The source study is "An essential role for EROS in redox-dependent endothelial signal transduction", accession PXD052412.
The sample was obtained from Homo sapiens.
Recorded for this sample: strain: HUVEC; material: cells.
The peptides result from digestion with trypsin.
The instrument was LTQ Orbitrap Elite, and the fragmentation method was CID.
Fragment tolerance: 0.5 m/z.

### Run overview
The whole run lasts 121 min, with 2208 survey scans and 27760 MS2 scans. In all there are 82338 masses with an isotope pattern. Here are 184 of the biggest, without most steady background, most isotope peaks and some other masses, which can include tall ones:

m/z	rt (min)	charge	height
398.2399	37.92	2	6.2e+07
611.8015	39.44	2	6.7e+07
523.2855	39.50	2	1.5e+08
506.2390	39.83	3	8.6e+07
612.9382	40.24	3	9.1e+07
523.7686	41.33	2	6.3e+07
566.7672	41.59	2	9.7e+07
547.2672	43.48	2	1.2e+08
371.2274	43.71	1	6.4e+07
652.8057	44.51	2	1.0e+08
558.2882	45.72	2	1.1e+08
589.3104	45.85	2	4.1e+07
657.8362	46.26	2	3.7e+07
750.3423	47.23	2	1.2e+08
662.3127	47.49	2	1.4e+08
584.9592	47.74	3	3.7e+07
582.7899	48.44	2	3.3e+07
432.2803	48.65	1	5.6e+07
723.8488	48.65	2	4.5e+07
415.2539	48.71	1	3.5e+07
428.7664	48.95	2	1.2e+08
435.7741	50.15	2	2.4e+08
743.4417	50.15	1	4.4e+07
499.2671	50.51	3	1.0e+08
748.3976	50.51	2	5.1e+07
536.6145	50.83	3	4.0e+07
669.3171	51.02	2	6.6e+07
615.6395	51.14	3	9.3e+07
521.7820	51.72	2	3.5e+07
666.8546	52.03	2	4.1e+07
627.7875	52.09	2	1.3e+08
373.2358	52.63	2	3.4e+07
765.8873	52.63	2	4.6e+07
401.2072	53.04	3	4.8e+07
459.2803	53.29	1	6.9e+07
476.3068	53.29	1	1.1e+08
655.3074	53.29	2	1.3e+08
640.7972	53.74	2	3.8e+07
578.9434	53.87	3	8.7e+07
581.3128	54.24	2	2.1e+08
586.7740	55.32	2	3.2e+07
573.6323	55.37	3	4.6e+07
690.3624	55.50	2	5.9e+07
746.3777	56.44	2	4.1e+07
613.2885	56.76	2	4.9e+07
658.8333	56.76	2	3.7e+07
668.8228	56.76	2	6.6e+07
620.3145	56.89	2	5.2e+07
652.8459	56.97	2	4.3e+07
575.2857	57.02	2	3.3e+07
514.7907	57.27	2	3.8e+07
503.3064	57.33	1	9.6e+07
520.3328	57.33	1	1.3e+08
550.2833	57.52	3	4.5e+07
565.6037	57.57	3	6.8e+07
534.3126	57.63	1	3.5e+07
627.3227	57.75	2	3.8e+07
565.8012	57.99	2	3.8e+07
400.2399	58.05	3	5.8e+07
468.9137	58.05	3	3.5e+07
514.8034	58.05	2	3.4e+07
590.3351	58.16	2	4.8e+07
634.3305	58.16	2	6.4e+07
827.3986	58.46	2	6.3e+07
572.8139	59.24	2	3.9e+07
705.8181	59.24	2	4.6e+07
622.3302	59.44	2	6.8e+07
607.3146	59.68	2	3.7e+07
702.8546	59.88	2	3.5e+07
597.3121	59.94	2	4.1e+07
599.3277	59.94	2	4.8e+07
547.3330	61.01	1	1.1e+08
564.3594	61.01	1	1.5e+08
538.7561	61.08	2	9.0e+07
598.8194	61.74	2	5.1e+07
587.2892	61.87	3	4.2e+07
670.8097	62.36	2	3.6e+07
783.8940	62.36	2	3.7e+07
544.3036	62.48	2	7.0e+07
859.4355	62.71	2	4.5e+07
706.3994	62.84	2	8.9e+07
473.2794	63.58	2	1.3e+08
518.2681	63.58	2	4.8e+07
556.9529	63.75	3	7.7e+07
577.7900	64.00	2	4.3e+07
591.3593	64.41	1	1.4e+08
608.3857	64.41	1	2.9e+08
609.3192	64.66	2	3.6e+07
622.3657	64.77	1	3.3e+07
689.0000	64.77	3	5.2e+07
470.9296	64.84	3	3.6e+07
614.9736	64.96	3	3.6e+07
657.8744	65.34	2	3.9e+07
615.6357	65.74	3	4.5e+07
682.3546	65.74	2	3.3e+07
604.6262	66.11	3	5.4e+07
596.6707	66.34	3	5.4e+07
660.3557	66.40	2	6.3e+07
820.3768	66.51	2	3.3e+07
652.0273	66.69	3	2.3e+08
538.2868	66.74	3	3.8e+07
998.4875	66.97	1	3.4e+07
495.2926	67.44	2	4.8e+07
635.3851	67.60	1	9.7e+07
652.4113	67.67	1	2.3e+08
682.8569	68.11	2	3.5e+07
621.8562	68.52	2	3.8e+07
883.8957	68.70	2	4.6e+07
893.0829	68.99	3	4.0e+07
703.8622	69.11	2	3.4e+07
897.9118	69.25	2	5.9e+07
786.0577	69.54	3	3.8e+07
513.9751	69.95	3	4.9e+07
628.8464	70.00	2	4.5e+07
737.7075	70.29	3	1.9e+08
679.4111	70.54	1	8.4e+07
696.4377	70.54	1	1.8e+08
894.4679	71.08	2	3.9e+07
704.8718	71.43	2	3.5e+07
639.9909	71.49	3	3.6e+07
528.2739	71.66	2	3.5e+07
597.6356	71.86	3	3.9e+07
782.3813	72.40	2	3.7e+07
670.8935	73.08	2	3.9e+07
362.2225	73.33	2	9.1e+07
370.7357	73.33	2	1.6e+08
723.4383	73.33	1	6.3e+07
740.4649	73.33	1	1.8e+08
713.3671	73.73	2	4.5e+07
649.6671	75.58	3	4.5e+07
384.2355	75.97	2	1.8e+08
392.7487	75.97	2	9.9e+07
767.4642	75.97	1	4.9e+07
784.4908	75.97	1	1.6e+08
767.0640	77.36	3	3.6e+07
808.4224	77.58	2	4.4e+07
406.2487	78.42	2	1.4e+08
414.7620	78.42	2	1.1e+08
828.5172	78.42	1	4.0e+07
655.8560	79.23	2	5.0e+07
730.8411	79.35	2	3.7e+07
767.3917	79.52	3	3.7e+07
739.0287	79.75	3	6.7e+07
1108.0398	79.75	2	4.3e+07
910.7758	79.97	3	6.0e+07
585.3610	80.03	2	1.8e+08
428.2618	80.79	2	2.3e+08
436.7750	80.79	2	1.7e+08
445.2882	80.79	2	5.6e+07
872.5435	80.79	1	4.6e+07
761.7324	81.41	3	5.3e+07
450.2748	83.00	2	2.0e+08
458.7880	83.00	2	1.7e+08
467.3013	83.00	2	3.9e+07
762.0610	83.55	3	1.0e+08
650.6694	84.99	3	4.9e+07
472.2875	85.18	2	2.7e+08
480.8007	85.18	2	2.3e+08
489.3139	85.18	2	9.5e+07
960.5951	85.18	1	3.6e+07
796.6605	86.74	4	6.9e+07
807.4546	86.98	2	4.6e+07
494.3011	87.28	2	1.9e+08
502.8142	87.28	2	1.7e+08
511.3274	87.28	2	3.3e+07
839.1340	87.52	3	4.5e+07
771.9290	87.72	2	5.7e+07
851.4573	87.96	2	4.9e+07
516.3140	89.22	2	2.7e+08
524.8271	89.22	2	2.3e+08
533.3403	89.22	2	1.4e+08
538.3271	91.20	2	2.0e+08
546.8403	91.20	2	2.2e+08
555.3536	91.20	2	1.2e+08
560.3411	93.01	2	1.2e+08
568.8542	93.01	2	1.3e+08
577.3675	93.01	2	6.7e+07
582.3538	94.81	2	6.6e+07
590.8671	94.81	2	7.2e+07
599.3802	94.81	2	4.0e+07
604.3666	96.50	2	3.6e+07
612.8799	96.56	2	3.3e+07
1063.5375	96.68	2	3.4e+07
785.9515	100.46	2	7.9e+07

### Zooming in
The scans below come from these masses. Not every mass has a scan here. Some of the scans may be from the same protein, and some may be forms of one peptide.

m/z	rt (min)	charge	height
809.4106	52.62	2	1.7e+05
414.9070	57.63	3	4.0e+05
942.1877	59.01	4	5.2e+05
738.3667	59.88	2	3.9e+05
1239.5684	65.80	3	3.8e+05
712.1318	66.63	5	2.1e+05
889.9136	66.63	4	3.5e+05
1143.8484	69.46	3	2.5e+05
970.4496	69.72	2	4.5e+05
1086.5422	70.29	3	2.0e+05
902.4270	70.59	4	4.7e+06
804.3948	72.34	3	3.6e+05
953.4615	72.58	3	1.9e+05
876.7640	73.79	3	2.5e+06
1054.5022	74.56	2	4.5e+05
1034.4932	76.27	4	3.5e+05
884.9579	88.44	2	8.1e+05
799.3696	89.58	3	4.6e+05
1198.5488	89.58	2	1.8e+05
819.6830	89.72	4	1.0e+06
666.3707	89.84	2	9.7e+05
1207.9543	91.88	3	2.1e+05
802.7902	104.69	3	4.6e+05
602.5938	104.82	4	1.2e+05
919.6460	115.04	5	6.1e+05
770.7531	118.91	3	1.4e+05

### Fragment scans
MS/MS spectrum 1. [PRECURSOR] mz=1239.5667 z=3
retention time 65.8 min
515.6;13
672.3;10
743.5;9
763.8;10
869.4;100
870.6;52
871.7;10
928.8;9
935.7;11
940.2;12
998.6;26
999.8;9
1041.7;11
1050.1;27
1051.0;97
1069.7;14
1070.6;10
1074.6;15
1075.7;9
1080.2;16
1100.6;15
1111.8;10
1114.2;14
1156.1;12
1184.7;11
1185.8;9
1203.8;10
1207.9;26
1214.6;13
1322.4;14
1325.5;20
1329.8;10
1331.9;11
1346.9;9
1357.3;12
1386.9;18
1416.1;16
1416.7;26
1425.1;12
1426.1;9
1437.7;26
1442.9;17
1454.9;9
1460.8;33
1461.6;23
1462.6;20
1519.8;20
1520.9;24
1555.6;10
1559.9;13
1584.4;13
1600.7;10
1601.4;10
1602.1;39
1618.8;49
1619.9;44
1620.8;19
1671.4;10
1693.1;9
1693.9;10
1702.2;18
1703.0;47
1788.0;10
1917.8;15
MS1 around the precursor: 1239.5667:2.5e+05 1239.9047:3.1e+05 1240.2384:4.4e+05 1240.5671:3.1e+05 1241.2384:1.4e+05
Rank 1: TEEQKTEVEETAGSVPAEELVEM[+15.9949]DAEPQEAEPAK - 0.90
Annotated peaks:
869.4: y8
870.6: y8 iso1
1618.8: b15
1619.9: b15 iso1
1602.1: b29(2+)
1460.8: y13
1050.1: y19(2+)
998.6: y9
1519.8: b14
1702.2: b31(2+)
1386.9: y26(2+)
1074.6: b9
1322.4: y25(2+)
1069.7: y10
515.6: y5
1559.9: y14
1425.1: b26(2+)
1184.7: y11
1331.9: y12
1070.6: y10 iso1
1185.8: y11 iso1
999.8: y9 iso1
1075.7: b9 iso1
1693.1: b31-H2O(2+)

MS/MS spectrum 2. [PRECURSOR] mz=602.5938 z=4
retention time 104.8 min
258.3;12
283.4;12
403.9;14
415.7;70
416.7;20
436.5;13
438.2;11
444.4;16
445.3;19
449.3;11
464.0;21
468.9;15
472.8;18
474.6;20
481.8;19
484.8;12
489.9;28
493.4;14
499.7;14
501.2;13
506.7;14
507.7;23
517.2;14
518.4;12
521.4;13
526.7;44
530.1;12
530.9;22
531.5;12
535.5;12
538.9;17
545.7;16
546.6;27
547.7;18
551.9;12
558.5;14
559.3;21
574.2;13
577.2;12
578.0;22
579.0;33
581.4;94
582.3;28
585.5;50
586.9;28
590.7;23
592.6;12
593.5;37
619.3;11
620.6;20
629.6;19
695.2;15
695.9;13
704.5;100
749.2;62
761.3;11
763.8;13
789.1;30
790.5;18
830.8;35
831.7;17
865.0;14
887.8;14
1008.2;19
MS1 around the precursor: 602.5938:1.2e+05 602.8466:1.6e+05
Rank 1: VPFIHVGN[+0.9840]QVVSELGPIVQFVK - 0.20 or VPFIHVGNQVVSELGPIVQFVK via the M+1 peak - 0.20 or VPFIHVGNQ[+0.9840]VVSELGPIVQFVK - 0.10
Annotated peaks for the first candidate:
704.5: b13(2+)
415.7: y7(2+)
830.8: y7
620.6: y5
1008.2: b19(2+)
831.7: y7 iso1
521.4: y4

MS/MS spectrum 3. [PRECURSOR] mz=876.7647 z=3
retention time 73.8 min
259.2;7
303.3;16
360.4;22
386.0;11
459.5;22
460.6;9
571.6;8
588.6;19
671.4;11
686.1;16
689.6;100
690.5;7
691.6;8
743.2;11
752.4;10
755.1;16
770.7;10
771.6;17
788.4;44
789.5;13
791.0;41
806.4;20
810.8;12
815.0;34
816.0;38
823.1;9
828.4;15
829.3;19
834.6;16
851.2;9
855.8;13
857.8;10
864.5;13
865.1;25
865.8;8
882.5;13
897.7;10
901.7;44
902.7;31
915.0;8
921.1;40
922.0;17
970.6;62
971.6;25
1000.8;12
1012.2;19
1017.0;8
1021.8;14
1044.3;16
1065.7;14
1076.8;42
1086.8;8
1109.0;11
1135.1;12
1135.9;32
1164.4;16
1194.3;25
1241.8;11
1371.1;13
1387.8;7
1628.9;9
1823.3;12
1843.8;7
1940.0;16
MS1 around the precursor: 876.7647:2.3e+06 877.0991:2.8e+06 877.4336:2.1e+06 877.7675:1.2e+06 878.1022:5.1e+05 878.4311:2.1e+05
Rank 1: GALN[+0.9840]GQGALNSQEEEEVIVTEVGQR - 0.65 or GALNGQGALN[+0.9840]SQEEEEVIVTEVGQR - 0.20 or GALNGQ[+0.9840]GALNSQEEEEVIVTEVGQR - 0.05
The site of the modification is ambiguous.
Annotated peaks for the first candidate:
689.6: y6
970.6: b19(2+)
788.4: y7
901.7: y8
1076.8: b21-H2O(2+)
921.1: b18(2+)
815.0: b16(2+)
902.7: y8 iso1
1194.3: y22(2+)
459.5: y4
360.4: y3
1012.2: b20-H2O(2+)
588.6: y5
771.6: y7-NH3
1044.3: y19(2+)
303.3: y2
789.5: y7 iso1
864.5: b17(2+)
855.8: b17-H2O(2+)
1000.8: y9
1135.1: b22(2+)
1241.8: b13
770.7: y7-H2O
857.8: y15-H2O(2+)
897.7: b10
823.1: y14(2+)
1628.9: b16
460.6: y4 iso1
690.5: y6 iso1
1387.8: y12

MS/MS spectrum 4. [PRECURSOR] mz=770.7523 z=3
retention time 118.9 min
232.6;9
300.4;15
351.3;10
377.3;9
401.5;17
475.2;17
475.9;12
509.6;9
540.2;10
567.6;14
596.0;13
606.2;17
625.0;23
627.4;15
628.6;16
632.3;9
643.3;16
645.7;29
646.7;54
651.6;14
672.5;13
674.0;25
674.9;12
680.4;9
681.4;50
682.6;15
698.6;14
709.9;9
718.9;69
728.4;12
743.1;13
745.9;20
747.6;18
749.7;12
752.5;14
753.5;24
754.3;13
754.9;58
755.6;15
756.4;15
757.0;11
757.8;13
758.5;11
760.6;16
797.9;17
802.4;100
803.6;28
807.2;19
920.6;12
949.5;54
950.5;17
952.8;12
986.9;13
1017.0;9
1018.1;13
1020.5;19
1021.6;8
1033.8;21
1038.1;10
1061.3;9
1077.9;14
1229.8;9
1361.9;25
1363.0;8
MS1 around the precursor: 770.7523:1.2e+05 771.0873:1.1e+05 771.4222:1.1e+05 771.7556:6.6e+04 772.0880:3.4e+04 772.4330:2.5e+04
Rank 1: GPIPSELLLIGEAAFPVMVNDK - 0.90
Annotated peaks:
802.4: y7
754.9: b15(2+)
949.5: y8
681.4: b14(2+)
1361.9: b14
1033.8: b10
1020.5: y9
950.5: y8 iso1
475.2: y4
606.2: y5
752.5: y14(2+)
672.5: b14-H2O(2+)
920.6: b9
1021.6: y9 iso1
1363.0: b14 iso1

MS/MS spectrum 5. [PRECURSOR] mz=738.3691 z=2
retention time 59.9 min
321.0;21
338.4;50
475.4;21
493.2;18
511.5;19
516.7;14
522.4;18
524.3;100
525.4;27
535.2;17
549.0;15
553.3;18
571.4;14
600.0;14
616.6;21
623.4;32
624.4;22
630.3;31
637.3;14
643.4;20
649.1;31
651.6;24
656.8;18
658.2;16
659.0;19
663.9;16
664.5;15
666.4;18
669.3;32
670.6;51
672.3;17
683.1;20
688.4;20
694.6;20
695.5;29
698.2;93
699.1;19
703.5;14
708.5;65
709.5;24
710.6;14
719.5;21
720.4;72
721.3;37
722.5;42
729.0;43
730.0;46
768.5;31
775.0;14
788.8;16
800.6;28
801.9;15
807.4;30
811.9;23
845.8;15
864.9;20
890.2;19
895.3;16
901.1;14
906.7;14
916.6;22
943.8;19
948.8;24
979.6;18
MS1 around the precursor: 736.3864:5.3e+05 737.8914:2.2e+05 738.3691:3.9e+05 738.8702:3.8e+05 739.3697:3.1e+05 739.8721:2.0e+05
Rank 1: none found

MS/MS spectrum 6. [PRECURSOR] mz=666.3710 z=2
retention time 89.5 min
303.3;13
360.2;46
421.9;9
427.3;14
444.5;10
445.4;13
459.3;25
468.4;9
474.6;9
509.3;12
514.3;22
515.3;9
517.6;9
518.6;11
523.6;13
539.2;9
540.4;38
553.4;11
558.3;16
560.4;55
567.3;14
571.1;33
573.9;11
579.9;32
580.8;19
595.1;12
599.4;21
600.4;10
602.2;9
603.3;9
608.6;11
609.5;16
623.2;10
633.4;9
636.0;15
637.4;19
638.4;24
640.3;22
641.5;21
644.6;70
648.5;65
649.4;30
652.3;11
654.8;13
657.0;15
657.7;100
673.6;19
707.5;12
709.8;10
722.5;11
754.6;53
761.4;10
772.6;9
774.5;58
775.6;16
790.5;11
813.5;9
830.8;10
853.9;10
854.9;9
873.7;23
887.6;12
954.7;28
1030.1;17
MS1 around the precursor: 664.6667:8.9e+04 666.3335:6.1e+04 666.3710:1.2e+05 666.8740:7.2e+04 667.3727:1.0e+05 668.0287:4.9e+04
Rank 1: [+42.0106]-MLGTITITVGQR - 0.99
Annotated peaks:
657.7: p-H2O(2+)
774.5: y7
560.4: y5
754.6: b7-H2O
360.2: y3
540.4: b5-H2O
579.9: y11(2+)
954.7: b9-H2O
459.3: y4
673.6: y6
558.3: b5
775.6: y7 iso1
427.3: b4-H2O
445.4: b4
303.3: y2
523.6: y10(2+)
887.6: y8
444.5: y8(2+)

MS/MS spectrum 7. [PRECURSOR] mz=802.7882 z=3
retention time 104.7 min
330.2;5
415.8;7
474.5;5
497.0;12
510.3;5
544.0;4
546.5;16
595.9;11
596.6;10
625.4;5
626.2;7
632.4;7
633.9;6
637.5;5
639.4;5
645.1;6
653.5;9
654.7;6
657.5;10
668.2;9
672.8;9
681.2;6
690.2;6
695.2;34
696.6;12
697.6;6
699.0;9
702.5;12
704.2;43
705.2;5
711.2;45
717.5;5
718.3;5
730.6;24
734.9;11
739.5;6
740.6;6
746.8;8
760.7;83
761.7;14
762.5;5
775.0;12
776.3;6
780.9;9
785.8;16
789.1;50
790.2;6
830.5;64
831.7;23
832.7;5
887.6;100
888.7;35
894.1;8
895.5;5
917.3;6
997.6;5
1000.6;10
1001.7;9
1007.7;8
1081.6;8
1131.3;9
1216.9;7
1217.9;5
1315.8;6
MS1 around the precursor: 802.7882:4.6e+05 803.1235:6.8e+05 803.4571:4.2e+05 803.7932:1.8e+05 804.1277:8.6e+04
Rank 1: VPFIHVGNQVVSELGPIVQFVK - 0.90
Annotated peaks:
887.6: y8
760.7: b14(2+)
830.5: y7
789.1: b15(2+)
704.2: b13(2+)
888.7: y8 iso1
695.2: b13-H2O(2+) or b13-NH3(2+)
831.7: y7 iso1
546.5: b10(2+)
497.0: b9(2+)
595.9: b11(2+)
1000.6: y9
699.0: y13-H2O(2+)
1007.7: b19(2+)
894.1: b17(2+)
415.8: y7(2+)
1216.9: y11
1315.8: y12
639.4: b12(2+)
1217.9: y11 iso1

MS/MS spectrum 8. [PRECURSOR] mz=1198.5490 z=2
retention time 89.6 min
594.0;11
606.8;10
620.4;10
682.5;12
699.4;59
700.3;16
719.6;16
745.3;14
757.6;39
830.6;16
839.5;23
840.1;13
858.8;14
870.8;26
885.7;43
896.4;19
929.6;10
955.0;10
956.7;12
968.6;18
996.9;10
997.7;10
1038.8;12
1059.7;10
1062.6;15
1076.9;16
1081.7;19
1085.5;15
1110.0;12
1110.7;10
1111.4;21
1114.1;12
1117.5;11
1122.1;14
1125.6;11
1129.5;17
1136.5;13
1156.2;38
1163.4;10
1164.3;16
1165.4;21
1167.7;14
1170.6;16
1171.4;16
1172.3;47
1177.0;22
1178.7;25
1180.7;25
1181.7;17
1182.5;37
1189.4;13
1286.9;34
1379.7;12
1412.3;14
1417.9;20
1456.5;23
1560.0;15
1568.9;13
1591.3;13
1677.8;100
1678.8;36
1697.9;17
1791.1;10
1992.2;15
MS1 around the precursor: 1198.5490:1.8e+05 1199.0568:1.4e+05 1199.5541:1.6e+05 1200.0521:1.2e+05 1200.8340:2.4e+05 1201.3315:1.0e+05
Rank 1: EDVDFLPYMSWQGEPQEAVR - 0.90
Annotated peaks:
1677.8: y14
699.4: y6
885.7: y8
1678.8: y14 iso1
1286.9: y11
839.5: y14(2+)
1417.9: y12
896.4: y15(2+)
1697.9: b14
1076.9: y18(2+)
700.3: y6 iso1
719.6: b6
1568.9: b13
682.5: y6-NH3
1791.1: y15
1110.7: b9

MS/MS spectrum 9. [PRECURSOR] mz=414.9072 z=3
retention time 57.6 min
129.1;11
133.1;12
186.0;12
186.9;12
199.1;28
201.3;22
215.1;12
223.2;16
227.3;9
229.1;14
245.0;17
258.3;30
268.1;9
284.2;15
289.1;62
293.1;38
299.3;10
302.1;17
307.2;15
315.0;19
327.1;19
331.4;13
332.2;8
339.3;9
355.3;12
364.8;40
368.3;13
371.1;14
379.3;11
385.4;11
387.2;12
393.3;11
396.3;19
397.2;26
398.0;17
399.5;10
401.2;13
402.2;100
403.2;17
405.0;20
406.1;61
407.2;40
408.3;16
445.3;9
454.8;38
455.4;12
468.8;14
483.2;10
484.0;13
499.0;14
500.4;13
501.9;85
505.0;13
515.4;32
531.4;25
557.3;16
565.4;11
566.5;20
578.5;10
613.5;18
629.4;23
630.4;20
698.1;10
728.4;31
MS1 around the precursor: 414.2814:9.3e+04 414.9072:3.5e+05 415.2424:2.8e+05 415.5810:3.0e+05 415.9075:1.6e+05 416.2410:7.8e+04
Rank 1: LSKANVDISAPK - 0.90 or LKEEIDLLNR - 0.05
The evidence is split between these peptides.
Annotated peaks for the first candidate:
402.2: y4
364.8: b7(2+)
515.4: y5
728.4: b7
613.5: b6
403.2: y4 iso1
500.4: b10(2+)
565.4: y11(2+)

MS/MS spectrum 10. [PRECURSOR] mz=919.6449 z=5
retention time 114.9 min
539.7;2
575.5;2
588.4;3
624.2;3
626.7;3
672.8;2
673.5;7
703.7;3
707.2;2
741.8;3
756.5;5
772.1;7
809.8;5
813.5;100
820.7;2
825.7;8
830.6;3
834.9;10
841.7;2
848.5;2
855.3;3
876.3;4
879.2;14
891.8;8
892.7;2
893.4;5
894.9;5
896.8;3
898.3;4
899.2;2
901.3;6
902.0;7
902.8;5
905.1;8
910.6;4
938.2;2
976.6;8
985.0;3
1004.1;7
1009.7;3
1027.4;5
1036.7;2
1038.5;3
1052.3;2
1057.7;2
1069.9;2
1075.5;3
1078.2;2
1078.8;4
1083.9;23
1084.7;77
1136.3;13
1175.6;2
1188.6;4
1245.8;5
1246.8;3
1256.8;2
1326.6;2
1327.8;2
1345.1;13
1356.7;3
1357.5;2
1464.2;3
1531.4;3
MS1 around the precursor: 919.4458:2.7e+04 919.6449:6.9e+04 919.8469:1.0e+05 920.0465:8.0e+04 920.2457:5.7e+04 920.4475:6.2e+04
Rank 1: EAMQQADDWLGVPQVITPEEIIHPDVDEHSVMTYLSQFPK via the M+1 peak - 0.40 or EAMQQADDWLGVPQVITPEEIIHPDVDEHSVMTYLSQ[+0.9840]FPK - 0.15
Deamidation and a 13C precursor both add about 1 Da.
Annotated peaks for the first candidate:
1345.1: b12
1136.3: y30(3+)
1245.8: b11
756.5: b7-H2O
1188.6: b10
588.4: b5
1075.5: b9
1246.8: b11 iso1
1057.7: b9-H2O

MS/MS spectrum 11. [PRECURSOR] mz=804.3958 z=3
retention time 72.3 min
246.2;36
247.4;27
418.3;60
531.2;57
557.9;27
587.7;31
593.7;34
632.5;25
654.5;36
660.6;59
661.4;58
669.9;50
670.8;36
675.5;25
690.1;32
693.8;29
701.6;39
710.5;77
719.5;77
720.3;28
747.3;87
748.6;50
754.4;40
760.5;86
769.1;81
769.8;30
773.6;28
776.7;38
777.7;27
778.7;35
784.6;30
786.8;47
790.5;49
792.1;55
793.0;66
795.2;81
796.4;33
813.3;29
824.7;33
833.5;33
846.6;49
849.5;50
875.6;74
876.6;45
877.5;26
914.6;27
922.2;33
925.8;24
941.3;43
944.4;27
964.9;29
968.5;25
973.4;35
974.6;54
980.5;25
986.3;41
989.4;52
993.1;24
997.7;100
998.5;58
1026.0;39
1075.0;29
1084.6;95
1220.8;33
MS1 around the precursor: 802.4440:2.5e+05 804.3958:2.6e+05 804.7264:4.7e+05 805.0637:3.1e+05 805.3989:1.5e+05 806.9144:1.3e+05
Rank 1: N[+0.9840]GNHVANSPVSIM[+15.9949]VVQSEIGDAR - 0.80 or NGNHVAN[+0.9840]SPVSIM[+15.9949]VVQSEIGDAR - 0.10 or NGN[+0.9840]HVANSPVSIM[+15.9949]VVQSEIGDAR - 0.05
The site of the modification is ambiguous.
Annotated peaks for the first candidate:
997.7: b19(2+)
747.3: y7
760.5: y14(2+)
769.1: b15(2+)
795.2: b8
719.5: b14(2+)
875.6: y8
418.3: y4
660.6: y6
531.2: y5
974.6: y9
669.9: b13(2+)
941.3: b18(2+)
1026.0: b20(2+)
246.2: y2
1220.8: y11
796.4: b8 iso1
1075.0: b21-H2O(2+) or b21-NH3(2+)

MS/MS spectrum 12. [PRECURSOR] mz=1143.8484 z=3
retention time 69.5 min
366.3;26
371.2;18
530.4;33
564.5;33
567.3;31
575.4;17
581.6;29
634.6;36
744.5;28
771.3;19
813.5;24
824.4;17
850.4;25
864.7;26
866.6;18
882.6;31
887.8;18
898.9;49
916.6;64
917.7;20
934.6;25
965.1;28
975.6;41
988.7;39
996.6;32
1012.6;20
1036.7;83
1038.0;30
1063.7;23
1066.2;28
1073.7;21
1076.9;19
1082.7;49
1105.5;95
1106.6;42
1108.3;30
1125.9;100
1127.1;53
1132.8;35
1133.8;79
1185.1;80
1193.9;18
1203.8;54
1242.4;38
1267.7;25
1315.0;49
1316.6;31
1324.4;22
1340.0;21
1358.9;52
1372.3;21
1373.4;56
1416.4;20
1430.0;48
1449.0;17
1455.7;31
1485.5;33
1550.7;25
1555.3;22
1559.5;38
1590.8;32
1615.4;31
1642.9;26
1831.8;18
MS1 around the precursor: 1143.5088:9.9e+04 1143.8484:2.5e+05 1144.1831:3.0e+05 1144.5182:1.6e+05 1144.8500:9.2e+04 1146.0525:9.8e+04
Rank 1: LAEEEDLFDSAHPEEGDLDLASESTAHAQSSK via the M+1 peak - 0.50
Annotated peaks:
1036.7: y20(2+)
916.6: y9
1203.8: y12
1132.8: y11
996.6: y28(3+)
1316.6: y13
1066.2: b30(3+)
1642.9: y16-NH3
917.7: y9 iso1
575.4: b10(2+)

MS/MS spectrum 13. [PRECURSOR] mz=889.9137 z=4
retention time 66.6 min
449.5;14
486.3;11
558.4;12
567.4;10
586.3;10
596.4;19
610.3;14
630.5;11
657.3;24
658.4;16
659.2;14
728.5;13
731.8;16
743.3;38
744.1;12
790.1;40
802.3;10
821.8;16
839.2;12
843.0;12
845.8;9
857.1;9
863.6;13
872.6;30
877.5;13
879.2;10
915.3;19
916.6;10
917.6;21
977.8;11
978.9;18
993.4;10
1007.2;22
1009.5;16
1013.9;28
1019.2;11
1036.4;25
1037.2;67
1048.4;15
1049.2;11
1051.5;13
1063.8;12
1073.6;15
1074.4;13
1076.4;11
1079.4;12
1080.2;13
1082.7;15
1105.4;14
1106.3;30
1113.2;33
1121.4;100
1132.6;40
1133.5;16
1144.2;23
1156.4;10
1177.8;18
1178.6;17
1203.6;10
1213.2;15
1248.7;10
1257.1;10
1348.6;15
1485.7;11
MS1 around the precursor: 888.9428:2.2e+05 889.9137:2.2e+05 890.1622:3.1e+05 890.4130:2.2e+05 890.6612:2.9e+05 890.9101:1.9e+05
Rank 1: KLAEEEDLFDSAHPEEGDLDLASESTAHAQSSK - 0.90
Annotated peaks:
1121.4: b20(2+)
790.1: y23(3+)
1132.6: y11
743.3: b13(2+)
1036.4: y20(2+)
657.3: y6
1007.2: b18(2+)
1177.8: b21(2+)
1133.5: y11 iso1
1213.2: b22(2+)
1348.6: b12
1105.4: y21(2+)
728.5: y7
1063.8: b19(2+)
1485.7: b13
916.6: y9
1203.6: y12

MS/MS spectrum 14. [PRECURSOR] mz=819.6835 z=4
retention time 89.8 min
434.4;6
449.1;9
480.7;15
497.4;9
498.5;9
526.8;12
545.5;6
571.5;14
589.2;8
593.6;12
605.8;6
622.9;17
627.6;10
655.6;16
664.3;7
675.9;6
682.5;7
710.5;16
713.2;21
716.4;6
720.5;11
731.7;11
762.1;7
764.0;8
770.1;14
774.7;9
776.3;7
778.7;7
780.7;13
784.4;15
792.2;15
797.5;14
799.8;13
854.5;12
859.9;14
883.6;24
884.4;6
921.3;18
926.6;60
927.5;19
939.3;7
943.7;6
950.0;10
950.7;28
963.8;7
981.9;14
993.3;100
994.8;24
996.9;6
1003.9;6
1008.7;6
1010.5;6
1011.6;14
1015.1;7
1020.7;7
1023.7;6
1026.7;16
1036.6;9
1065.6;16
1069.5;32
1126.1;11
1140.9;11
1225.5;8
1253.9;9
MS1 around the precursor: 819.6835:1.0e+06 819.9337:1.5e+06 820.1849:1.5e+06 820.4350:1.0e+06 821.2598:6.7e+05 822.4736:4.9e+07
Rank 1: LSVEAQAQVTLN[+0.9840]GVSKPEAVLFPVSDWHPR - 0.45 or LSVEAQ[+0.9840]AQVTLNGVSKPEAVLFPVSDWHPR - 0.15 or LSVEAQAQ[+0.9840]VTLNGVSKPEAVLFPVSDWHPR - 0.15
The site of the modification is ambiguous.
Annotated peaks for the first candidate:
993.3: y8 or y27(3+)
926.6: b9
927.5: b9 iso1
710.5: y5
655.6: y17(3+)
784.4: y21(3+)
797.5: y6
593.6: y15(3+)
1140.9: b11 or y9
627.6: y10(2+)
497.4: y8(2+)
1253.9: y10
1225.5: y22(2+)
682.5: b7-NH3

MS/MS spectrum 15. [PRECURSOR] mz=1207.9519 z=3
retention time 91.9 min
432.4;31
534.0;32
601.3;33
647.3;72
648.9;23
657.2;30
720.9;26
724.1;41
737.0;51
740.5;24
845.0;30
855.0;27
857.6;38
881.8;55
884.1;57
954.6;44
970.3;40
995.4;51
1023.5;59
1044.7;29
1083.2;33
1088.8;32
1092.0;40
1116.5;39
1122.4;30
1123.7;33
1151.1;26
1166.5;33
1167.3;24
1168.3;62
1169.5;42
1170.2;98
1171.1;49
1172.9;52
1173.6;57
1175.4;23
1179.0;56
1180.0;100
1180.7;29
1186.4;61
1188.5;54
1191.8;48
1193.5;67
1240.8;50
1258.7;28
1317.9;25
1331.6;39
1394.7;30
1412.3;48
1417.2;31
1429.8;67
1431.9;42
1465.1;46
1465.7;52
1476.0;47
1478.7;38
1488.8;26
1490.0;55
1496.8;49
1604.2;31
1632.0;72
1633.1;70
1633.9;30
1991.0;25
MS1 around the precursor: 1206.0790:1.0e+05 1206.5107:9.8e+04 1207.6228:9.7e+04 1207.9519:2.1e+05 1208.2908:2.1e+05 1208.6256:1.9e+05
Rank 1: ANLEAFTVDKDITLTNDKPATAIGVIGN[+0.9840]FTDAER - 0.60 or ANLEAFTVDKDITLTN[+0.9840]DKPATAIGVIGNFTDAER - 0.10
The site of the modification is ambiguous.
Annotated peaks for the first candidate:
1180.0: y11
1023.5: y9
1465.1: y14
1331.6: y25(2+)
1488.8: y28(2+)
1317.9: b12

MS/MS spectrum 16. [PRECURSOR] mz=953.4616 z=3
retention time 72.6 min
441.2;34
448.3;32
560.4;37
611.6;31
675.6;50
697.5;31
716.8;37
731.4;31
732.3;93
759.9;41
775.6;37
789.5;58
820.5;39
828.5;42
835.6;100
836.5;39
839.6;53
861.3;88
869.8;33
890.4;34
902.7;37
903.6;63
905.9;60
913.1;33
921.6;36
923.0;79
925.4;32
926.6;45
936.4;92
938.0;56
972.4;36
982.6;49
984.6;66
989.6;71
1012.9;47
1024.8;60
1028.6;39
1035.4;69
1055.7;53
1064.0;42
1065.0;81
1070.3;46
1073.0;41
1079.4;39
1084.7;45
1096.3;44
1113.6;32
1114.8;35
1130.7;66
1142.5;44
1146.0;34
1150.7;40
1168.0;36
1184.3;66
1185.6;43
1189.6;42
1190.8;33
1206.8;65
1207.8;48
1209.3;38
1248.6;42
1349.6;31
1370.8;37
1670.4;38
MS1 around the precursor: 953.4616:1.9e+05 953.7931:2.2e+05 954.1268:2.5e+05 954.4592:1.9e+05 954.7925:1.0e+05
Rank 1: NGQLSTINGVAEQDELSLQEGDLN[+0.9840]GQK - 0.75 or NGQLSTINGVAEQDELSLQEGDLNGQ[+0.9840]K - 0.05
The site of the modification is ambiguous.
Annotated peaks for the first candidate:
835.6: b16(2+)
732.3: y7
861.3: y8
989.6: y9
984.6: b10
1206.8: b23(2+)
938.0: y17(2+)
1055.7: b11
675.6: y6
828.5: b8
1189.6: y11
1064.0: b20(2+)
1073.0: y20(2+)
902.7: y16(2+)
716.8: y13(2+)
560.4: y5

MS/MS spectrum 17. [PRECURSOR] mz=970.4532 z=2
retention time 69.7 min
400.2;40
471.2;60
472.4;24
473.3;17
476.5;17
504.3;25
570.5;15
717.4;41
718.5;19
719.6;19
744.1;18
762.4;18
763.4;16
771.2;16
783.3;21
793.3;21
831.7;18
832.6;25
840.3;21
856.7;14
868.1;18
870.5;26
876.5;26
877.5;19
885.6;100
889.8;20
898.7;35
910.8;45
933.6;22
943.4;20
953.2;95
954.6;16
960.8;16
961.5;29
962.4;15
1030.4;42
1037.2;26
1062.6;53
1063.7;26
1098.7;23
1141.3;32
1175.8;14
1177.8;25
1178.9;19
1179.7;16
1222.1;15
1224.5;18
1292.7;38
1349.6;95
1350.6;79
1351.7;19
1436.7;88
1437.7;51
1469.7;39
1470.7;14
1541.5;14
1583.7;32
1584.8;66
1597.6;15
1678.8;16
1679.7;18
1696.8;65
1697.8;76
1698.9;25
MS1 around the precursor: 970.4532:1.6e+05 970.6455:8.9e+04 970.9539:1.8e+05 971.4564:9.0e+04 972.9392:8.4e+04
Rank 1: AVGEFSGDDTEDFVAGVPK - 0.99
Annotated peaks:
885.6: y17(2+)
1349.6: y13
1436.7: y14
1350.6: y13 iso1
1697.8: b17 iso1
1696.8: b17
471.2: y5
1062.6: y10
1437.7: y14 iso1
717.4: y7
400.2: y4
1469.7: b14
1292.7: y12
1583.7: y15
1063.7: y10 iso1
832.6: y8
504.3: b5
472.4: y5 iso1
718.5: y7 iso1
1678.8: b17-H2O
570.5: y6
1597.6: b16
1470.7: b14 iso1

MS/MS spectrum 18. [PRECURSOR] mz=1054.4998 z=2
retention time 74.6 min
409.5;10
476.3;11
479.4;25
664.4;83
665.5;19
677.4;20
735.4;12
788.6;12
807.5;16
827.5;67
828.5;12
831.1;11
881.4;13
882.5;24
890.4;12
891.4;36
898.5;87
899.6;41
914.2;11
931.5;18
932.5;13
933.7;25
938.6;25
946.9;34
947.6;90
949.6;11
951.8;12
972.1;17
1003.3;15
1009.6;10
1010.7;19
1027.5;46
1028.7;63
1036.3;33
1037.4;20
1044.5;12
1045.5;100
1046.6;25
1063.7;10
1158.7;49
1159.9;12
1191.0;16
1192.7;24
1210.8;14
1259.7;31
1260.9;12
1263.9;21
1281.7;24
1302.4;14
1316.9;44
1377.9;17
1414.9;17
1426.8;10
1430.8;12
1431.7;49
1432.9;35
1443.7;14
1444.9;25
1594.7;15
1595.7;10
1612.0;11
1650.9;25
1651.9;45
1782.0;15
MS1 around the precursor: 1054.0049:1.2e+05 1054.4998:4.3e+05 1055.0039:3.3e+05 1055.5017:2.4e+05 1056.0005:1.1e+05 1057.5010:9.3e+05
Rank 1: DVLEGYN[+0.9840]GTIFAYGQTSSGK - 0.98
Annotated peaks:
947.6: y18(2+)
898.5: y9
664.4: y7
827.5: y8
1431.7: y14
1158.7: y11
1651.9: y16
1316.9: y13
899.6: y9 iso1
1432.9: y14 iso1
1259.7: y12
479.4: y5
938.6: y18-H2O(2+)
1281.7: b12
677.4: b6
665.5: y7 iso1
1594.7: y15
1210.8: b11
881.4: y9-NH3
1159.9: y11 iso1
828.5: y8 iso1
1595.7: y15 iso1

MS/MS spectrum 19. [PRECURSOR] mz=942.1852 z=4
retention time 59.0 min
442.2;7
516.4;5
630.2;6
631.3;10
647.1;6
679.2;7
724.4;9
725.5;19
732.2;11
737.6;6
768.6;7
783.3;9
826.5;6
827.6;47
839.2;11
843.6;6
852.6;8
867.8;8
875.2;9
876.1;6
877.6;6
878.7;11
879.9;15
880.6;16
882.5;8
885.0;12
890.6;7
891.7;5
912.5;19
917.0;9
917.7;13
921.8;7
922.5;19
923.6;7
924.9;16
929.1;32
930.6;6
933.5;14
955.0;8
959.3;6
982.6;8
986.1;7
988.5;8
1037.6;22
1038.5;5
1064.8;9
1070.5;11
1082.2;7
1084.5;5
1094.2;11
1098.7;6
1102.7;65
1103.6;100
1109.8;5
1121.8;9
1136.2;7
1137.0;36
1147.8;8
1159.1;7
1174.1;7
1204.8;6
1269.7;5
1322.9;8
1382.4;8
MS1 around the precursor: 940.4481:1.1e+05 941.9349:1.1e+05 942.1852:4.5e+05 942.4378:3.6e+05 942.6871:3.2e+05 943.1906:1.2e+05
Rank 1: ETQTPVM[+15.9949]AQPKEDEEEDDDVVAPKPPIEPEEEK via the M+1 peak - 0.30 or ETQTPVM[+15.9949]AQ[+0.9840]PKEDEEEDDDVVAPKPPIEPEEEK - 0.05
Annotated peaks for the first candidate:
1102.7: b19(2+) or y29(3+)
839.2: y15(2+)
1070.5: y28(3+)
732.2: y13(2+)
631.3: y5
1147.8: y20(2+)
1382.4: y24(2+)
442.2: b4-H2O
647.1: y11(2+)
1269.7: y22(2+)

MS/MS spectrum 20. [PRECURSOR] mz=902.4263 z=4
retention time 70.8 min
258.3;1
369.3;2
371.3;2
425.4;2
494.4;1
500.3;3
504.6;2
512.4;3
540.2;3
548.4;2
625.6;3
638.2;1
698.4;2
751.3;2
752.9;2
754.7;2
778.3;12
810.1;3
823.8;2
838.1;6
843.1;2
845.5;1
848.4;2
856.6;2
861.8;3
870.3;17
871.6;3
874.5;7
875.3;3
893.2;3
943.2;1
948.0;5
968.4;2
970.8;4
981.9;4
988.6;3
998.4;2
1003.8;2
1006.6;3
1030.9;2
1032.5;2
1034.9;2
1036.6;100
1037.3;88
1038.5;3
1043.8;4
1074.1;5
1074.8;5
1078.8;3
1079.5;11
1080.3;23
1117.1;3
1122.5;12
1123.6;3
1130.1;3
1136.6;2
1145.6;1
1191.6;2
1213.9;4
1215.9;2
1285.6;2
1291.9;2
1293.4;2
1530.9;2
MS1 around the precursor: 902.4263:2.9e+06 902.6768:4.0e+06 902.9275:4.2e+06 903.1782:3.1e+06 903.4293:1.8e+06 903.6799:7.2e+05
Rank 1: unidentified

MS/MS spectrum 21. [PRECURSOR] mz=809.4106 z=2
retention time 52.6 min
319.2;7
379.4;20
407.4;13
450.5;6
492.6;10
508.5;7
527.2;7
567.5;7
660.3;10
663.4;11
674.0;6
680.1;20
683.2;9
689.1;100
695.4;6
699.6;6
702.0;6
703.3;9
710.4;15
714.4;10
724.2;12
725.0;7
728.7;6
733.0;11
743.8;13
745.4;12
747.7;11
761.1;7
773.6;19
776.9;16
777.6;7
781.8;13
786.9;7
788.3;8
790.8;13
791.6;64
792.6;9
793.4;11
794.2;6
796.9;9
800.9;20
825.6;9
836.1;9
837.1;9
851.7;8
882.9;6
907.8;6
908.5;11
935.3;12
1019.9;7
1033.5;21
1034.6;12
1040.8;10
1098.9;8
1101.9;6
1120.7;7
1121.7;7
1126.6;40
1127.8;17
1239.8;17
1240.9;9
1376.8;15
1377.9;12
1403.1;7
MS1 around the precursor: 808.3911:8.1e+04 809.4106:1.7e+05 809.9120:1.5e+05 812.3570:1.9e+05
Rank 1: IQHLSTIDYVEDGK - 0.99
Annotated peaks:
689.1: y12(2+)
1126.6: y10
379.4: b3
1239.8: y11
1127.8: y10 iso1
710.4: y6
1376.8: y12
1377.9: y12 iso1
908.5: b8
663.4: b6-NH3
825.6: y7
1240.9: y11 iso1
319.2: y3

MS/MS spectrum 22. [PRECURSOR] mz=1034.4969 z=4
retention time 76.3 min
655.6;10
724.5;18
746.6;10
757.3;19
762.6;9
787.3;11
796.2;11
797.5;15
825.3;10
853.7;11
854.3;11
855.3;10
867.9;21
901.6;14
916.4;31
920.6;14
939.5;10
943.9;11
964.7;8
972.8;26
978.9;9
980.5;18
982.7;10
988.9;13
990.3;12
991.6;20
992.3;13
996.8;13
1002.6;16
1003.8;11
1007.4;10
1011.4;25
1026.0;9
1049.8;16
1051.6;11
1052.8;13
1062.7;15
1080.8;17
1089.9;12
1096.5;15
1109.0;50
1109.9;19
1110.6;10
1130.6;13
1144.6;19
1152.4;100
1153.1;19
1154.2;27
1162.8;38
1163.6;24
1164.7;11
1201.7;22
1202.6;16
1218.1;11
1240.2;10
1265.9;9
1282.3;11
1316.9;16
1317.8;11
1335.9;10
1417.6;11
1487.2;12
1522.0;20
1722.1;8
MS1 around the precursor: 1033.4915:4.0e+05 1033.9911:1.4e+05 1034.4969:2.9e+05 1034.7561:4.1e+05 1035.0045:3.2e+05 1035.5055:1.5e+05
Rank 1: LSAEYEKVELPSEEQVSGSQ[+0.9840]GPSEEKPAPLATEVFDEK - 0.75 or LSAEYEKVELPSEEQ[+0.9840]VSGSQGPSEEKPAPLATEVFDEK - 0.05
The site of the modification is ambiguous.
Annotated peaks for the first candidate:
1152.4: y22(2+)
1109.0: y21(2+)
1162.8: b10
916.4: b16(2+)
972.8: y18(2+)
1163.6: b10 iso1
1080.8: y20(2+)
1049.8: b9
1316.9: y12
920.6: b8 or y8-H2O
988.9: b18(2+)
1051.6: y9
1317.8: y12 iso1
1722.1: y32(2+)

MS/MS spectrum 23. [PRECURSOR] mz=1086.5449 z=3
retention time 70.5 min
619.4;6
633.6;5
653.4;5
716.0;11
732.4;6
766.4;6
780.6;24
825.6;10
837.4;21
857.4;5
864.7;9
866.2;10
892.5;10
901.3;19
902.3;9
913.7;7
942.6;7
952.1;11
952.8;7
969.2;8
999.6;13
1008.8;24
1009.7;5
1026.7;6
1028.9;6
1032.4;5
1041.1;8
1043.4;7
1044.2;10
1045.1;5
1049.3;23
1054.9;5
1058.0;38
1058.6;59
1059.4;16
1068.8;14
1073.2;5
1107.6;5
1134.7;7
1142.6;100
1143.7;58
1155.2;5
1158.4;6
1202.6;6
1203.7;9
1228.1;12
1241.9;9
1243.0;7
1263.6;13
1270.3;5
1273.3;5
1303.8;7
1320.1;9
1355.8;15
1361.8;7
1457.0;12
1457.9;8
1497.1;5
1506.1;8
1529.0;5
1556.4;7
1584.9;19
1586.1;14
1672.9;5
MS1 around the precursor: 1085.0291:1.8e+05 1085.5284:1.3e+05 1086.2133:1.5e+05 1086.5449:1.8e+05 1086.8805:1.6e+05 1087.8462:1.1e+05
Rank 1: HTHVQDGEAGGITQQ[+0.9840]IGATNVPLEAINEQTK - 0.40 or HTHVQDGEAGGITQ[+0.9840]QIGATNVPLEAINEQTK - 0.40 or HTHVQ[+0.9840]DGEAGGITQQIGATNVPLEAINEQTK - 0.10
The site of the modification is ambiguous.
Annotated peaks for the first candidate:
1142.6: y10
1058.6: b21(2+)
1143.7: y10 iso1
837.4: b16(2+)
901.3: b18(2+)
1584.9: y15
1355.8: y12
1263.6: b25(2+)
1457.0: y13
1228.1: b24(2+)
952.1: b19(2+)
866.2: b17(2+)
892.5: b18-H2O(2+)
1320.1: b26(2+)
1241.9: y11
1457.9: y13 iso1
1303.8: b13
1556.4: b30(2+)
1243.0: y11 iso1
1202.6: b12
619.4: y5
732.4: y6
1028.9: y19(2+)
1032.4: b10

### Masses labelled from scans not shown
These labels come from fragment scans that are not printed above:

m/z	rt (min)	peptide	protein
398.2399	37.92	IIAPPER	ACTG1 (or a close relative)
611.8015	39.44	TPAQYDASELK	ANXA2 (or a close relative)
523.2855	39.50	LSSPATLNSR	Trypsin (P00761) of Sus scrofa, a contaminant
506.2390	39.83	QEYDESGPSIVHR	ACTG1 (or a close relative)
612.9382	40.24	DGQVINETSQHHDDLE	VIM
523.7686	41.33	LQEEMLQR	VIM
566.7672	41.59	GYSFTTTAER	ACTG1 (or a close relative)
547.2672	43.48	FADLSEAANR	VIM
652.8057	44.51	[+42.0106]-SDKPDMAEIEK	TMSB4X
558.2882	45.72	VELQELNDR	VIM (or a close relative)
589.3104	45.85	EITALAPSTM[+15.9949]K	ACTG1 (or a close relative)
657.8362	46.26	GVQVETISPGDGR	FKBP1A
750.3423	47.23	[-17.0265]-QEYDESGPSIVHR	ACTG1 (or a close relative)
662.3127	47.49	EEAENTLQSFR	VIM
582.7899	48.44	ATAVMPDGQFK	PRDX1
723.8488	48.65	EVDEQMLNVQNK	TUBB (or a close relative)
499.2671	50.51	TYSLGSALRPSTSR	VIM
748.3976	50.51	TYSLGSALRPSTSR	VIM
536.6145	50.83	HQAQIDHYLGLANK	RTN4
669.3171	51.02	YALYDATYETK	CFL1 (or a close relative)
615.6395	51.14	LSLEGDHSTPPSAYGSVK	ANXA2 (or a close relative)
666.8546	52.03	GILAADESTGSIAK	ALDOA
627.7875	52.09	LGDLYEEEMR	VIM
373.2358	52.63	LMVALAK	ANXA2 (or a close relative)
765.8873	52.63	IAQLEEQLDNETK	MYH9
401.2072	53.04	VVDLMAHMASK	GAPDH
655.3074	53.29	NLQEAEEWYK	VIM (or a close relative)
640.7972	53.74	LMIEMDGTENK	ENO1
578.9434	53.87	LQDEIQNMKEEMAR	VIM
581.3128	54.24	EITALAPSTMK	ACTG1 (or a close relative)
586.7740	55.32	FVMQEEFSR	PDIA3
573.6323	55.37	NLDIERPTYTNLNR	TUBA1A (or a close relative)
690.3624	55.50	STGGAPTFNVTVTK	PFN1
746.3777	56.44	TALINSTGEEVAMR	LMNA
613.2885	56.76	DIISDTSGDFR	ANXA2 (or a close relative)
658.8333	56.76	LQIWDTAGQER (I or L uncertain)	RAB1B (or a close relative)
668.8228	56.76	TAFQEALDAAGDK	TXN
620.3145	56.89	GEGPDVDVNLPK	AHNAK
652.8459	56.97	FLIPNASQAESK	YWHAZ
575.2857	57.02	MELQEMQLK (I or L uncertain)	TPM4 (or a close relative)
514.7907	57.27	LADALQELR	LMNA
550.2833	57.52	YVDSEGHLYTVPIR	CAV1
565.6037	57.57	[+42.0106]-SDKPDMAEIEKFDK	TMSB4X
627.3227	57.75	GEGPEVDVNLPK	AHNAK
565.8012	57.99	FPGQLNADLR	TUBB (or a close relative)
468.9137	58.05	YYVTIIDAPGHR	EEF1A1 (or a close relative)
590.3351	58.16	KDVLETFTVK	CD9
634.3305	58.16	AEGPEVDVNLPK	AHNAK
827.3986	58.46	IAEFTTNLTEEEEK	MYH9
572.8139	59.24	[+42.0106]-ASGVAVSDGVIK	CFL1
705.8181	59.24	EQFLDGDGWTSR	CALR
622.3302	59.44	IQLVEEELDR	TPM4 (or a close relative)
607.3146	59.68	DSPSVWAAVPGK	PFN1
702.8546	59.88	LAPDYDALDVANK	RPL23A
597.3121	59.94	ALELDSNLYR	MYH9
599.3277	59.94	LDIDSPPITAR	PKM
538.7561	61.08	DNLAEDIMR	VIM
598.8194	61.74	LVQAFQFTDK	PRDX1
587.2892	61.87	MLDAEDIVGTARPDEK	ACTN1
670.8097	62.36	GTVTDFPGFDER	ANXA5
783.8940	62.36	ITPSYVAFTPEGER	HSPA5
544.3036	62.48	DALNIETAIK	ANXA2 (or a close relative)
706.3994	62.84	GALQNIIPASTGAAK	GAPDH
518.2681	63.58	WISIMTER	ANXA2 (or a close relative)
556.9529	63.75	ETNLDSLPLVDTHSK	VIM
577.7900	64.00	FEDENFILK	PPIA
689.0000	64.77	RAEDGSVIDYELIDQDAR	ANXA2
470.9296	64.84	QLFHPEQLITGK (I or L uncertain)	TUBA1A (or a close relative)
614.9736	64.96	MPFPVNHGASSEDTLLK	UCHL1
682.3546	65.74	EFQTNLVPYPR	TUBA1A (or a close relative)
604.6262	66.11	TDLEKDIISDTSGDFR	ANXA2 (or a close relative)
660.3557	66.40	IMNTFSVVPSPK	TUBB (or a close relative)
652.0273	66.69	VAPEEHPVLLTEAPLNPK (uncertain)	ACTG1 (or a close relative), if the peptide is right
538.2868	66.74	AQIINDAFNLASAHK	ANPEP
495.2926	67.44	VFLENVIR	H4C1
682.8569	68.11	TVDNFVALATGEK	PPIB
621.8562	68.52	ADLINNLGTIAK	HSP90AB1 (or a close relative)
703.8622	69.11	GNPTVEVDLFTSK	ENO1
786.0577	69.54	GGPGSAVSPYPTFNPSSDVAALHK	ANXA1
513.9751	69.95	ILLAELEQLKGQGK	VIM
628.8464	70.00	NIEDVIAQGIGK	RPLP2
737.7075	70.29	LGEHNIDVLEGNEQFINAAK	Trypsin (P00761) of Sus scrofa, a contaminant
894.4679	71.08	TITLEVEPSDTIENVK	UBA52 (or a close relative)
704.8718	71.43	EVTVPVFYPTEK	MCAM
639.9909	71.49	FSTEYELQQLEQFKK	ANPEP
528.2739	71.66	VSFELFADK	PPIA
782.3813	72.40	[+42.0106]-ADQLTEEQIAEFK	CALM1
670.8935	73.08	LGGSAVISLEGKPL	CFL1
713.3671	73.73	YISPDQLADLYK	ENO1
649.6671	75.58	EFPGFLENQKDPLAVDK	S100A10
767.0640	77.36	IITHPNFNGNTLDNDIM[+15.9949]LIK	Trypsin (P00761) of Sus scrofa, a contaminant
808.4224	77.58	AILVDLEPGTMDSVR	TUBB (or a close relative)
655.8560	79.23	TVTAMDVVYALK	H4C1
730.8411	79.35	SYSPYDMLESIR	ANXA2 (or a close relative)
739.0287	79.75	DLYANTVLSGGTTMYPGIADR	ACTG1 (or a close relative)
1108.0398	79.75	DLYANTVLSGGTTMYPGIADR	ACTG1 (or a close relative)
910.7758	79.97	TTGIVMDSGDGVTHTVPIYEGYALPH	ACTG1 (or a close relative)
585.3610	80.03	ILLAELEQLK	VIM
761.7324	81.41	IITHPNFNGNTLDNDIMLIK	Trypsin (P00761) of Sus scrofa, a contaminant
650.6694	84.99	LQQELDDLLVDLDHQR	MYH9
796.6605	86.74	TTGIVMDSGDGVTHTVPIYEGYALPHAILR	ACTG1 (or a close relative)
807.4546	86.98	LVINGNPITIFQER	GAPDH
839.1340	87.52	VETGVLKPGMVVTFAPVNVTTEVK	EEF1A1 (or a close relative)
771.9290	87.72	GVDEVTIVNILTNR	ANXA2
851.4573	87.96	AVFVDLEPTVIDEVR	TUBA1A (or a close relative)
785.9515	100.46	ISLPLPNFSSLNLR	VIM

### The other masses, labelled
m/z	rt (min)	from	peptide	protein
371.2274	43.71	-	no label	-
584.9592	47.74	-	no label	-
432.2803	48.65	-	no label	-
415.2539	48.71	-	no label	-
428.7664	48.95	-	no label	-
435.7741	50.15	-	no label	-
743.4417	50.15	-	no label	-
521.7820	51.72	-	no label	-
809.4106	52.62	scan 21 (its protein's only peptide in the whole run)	IQHLSTIDYVEDGK	FRMD8 (rests on one peptide)
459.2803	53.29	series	probably a PEG-type polymer or detergent, in a series with steps of C2H4O	-
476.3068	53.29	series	probably a PEG-type polymer or detergent, in a series with steps of C2H4O	-
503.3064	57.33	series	probably a PEG-type polymer or detergent, in a series with steps of C2H4O	-
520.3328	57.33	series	probably a PEG-type polymer or detergent, in a series with steps of C2H4O	-
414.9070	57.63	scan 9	LSKANVDISAPK	AHNAK
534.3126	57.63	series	probably a PEG-type polymer or detergent, in a series with steps of C2H4O	-
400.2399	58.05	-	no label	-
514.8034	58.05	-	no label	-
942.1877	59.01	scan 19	ETQTPVM[+15.9949]AQPKEDEEEDDDVVAPKPPIEPEEEK via the M+1 peak (only a guess)	DYNC1I2, if the peptide is right
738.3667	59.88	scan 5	no label	-
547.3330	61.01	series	probably a PEG-type polymer or detergent, in a series with steps of C2H4O	-
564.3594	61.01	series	probably a PEG-type polymer or detergent, in a series with steps of C2H4O	-
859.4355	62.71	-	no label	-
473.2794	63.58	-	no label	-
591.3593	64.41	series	probably a PEG-type polymer or detergent, in a series with steps of C2H4O	-
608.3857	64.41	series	probably a PEG-type polymer or detergent, in a series with steps of C2H4O	-
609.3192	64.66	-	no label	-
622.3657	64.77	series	probably a PEG-type polymer or detergent, in a series with steps of C2H4O	-
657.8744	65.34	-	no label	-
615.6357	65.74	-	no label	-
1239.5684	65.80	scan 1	TEEQKTEVEETAGSVPAEELVEM[+15.9949]DAEPQEAEPAK	AKAP12
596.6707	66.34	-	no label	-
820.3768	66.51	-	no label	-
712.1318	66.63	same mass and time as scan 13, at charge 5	KLAEEEDLFDSAHPEEGDLDLASESTAHAQSSK	SAFB (or a close relative)
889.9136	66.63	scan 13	KLAEEEDLFDSAHPEEGDLDLASESTAHAQSSK	SAFB (or a close relative)
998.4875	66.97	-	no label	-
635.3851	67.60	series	probably a PEG-type polymer or detergent, in a series with steps of C2H4O	-
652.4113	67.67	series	probably a PEG-type polymer or detergent, in a series with steps of C2H4O	-
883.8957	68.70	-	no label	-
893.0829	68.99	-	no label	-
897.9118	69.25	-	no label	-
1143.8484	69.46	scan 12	LAEEEDLFDSAHPEEGDLDLASESTAHAQSSK via the M+1 peak (uncertain)	SAFB (or a close relative), if the peptide is right
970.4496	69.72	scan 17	AVGEFSGDDTEDFVAGVPK	ITGA5
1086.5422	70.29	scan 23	HTHVQDGEAGGITQQ[+0.9840]IGATNVPLEAINEQTK (site uncertain)	EIF5B
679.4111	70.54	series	probably a PEG-type polymer or detergent, in a series with steps of C2H4O	-
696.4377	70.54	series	probably a PEG-type polymer or detergent, in a series with steps of C2H4O	-
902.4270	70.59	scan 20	no label	-
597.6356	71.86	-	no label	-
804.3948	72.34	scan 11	N[+0.9840]GNHVANSPVSIM[+15.9949]VVQSEIGDAR (site uncertain)	FLNB
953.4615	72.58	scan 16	NGQLSTINGVAEQDELSLQEGDLN[+0.9840]GQK (uncertain)	AKAP12, if the peptide is right
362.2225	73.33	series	probably a PEG-type polymer or detergent, in a series with steps of C2H4O	-
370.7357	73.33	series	probably a PEG-type polymer or detergent, in a series with steps of C2H4O	-
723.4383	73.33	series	probably a PEG-type polymer or detergent, in a series with steps of C2H4O	-
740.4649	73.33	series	probably a PEG-type polymer or detergent, in a series with steps of C2H4O	-
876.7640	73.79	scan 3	GALN[+0.9840]GQGALNSQEEEEVIVTEVGQR (site uncertain)	AKAP12
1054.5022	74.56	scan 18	DVLEGYN[+0.9840]GTIFAYGQTSSGK	KIF5B (or a close relative)
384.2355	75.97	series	probably a PEG-type polymer or detergent, in a series with steps of C2H4O	-
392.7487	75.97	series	probably a PEG-type polymer or detergent, in a series with steps of C2H4O	-
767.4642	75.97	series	probably a PEG-type polymer or detergent, in a series with steps of C2H4O	-
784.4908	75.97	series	probably a PEG-type polymer or detergent, in a series with steps of C2H4O	-
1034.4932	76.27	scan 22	LSAEYEKVELPSEEQVSGSQ[+0.9840]GPSEEKPAPLATEVFDEK (uncertain)	AKAP12, if the peptide is right
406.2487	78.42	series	probably a PEG-type polymer or detergent, in a series with steps of C2H4O	-
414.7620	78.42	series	probably a PEG-type polymer or detergent, in a series with steps of C2H4O	-
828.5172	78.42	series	probably a PEG-type polymer or detergent, in a series with steps of C2H4O	-
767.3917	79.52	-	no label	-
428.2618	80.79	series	probably a PEG-type polymer or detergent, in a series with steps of C2H4O	-
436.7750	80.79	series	probably a PEG-type polymer or detergent, in a series with steps of C2H4O	-
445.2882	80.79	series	probably a PEG-type polymer or detergent, in a series with steps of C2H4O	-
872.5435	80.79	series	probably a PEG-type polymer or detergent, in a series with steps of C2H4O	-
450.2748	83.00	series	probably a PEG-type polymer or detergent, in a series with steps of C2H4O	-
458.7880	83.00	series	probably a PEG-type polymer or detergent, in a series with steps of C2H4O	-
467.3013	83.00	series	probably a PEG-type polymer or detergent, in a series with steps of C2H4O	-
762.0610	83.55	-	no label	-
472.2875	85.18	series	probably a PEG-type polymer or detergent, in a series with steps of C2H4O	-
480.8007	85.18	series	probably a PEG-type polymer or detergent, in a series with steps of C2H4O	-
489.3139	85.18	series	probably a PEG-type polymer or detergent, in a series with steps of C2H4O	-
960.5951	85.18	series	probably a PEG-type polymer or detergent, in a series with steps of C2H4O	-
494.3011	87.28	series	probably a PEG-type polymer or detergent, in a series with steps of C2H4O	-
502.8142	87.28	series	probably a PEG-type polymer or detergent, in a series with steps of C2H4O	-
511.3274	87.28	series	probably a PEG-type polymer or detergent, in a series with steps of C2H4O	-
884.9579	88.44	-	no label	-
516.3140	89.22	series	probably a PEG-type polymer or detergent, in a series with steps of C2H4O	-
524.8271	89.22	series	probably a PEG-type polymer or detergent, in a series with steps of C2H4O	-
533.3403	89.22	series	probably a PEG-type polymer or detergent, in a series with steps of C2H4O	-
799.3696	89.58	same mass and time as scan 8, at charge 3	EDVDFLPYMSWQGEPQEAVR	PARP4
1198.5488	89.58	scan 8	EDVDFLPYMSWQGEPQEAVR	PARP4
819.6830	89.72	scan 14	LSVEAQAQVTLN[+0.9840]GVSKPEAVLFPVSDWHPR (only a guess)	ITGA5, if the peptide is right
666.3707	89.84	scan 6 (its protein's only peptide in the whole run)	[+42.0106]-MLGTITITVGQR	AKAP12 (rests on one peptide)
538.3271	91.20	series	probably a PEG-type polymer or detergent, in a series with steps of C2H4O	-
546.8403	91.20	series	probably a PEG-type polymer or detergent, in a series with steps of C2H4O	-
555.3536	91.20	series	probably a PEG-type polymer or detergent, in a series with steps of C2H4O	-
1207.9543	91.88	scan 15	ANLEAFTVDKDITLTNDKPATAIGVIGN[+0.9840]FTDAER (uncertain)	KIF5B, if the peptide is right
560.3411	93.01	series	probably a PEG-type polymer or detergent, in a series with steps of C2H4O	-
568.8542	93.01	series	probably a PEG-type polymer or detergent, in a series with steps of C2H4O	-
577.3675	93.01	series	probably a PEG-type polymer or detergent, in a series with steps of C2H4O	-
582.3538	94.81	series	probably a PEG-type polymer or detergent, in a series with steps of C2H4O	-
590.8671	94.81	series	probably a PEG-type polymer or detergent, in a series with steps of C2H4O	-
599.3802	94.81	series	probably a PEG-type polymer or detergent, in a series with steps of C2H4O	-
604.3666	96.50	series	probably a PEG-type polymer or detergent, in a series with steps of C2H4O	-
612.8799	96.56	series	probably a PEG-type polymer or detergent, in a series with steps of C2H4O	-
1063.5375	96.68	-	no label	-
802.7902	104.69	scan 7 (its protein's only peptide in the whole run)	VPFIHVGNQVVSELGPIVQFVK	MTX2 (rests on one peptide)
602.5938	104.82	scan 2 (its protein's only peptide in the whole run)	VPFIHVGN[+0.9840]QVVSELGPIVQFVK (only a guess)	MTX2, if the peptide is right (rests on one peptide)
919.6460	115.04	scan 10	EAMQQADDWLGVPQVITPEEIIHPDVDEHSVMTYLSQFPK via the M+1 peak (only a guess)	FLNB, if the peptide is right
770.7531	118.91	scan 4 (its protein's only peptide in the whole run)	GPIPSELLLIGEAAFPVMVNDK	TCAF2 (rests on one peptide)

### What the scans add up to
- Scans 1 and 3: 2 peptides of A-kinase anchor protein 12 (AKAP12, Q02952). These scans cover residues 86-110 and 428-461 of its 1782 residues. Scans 16 and 22 may belong here too.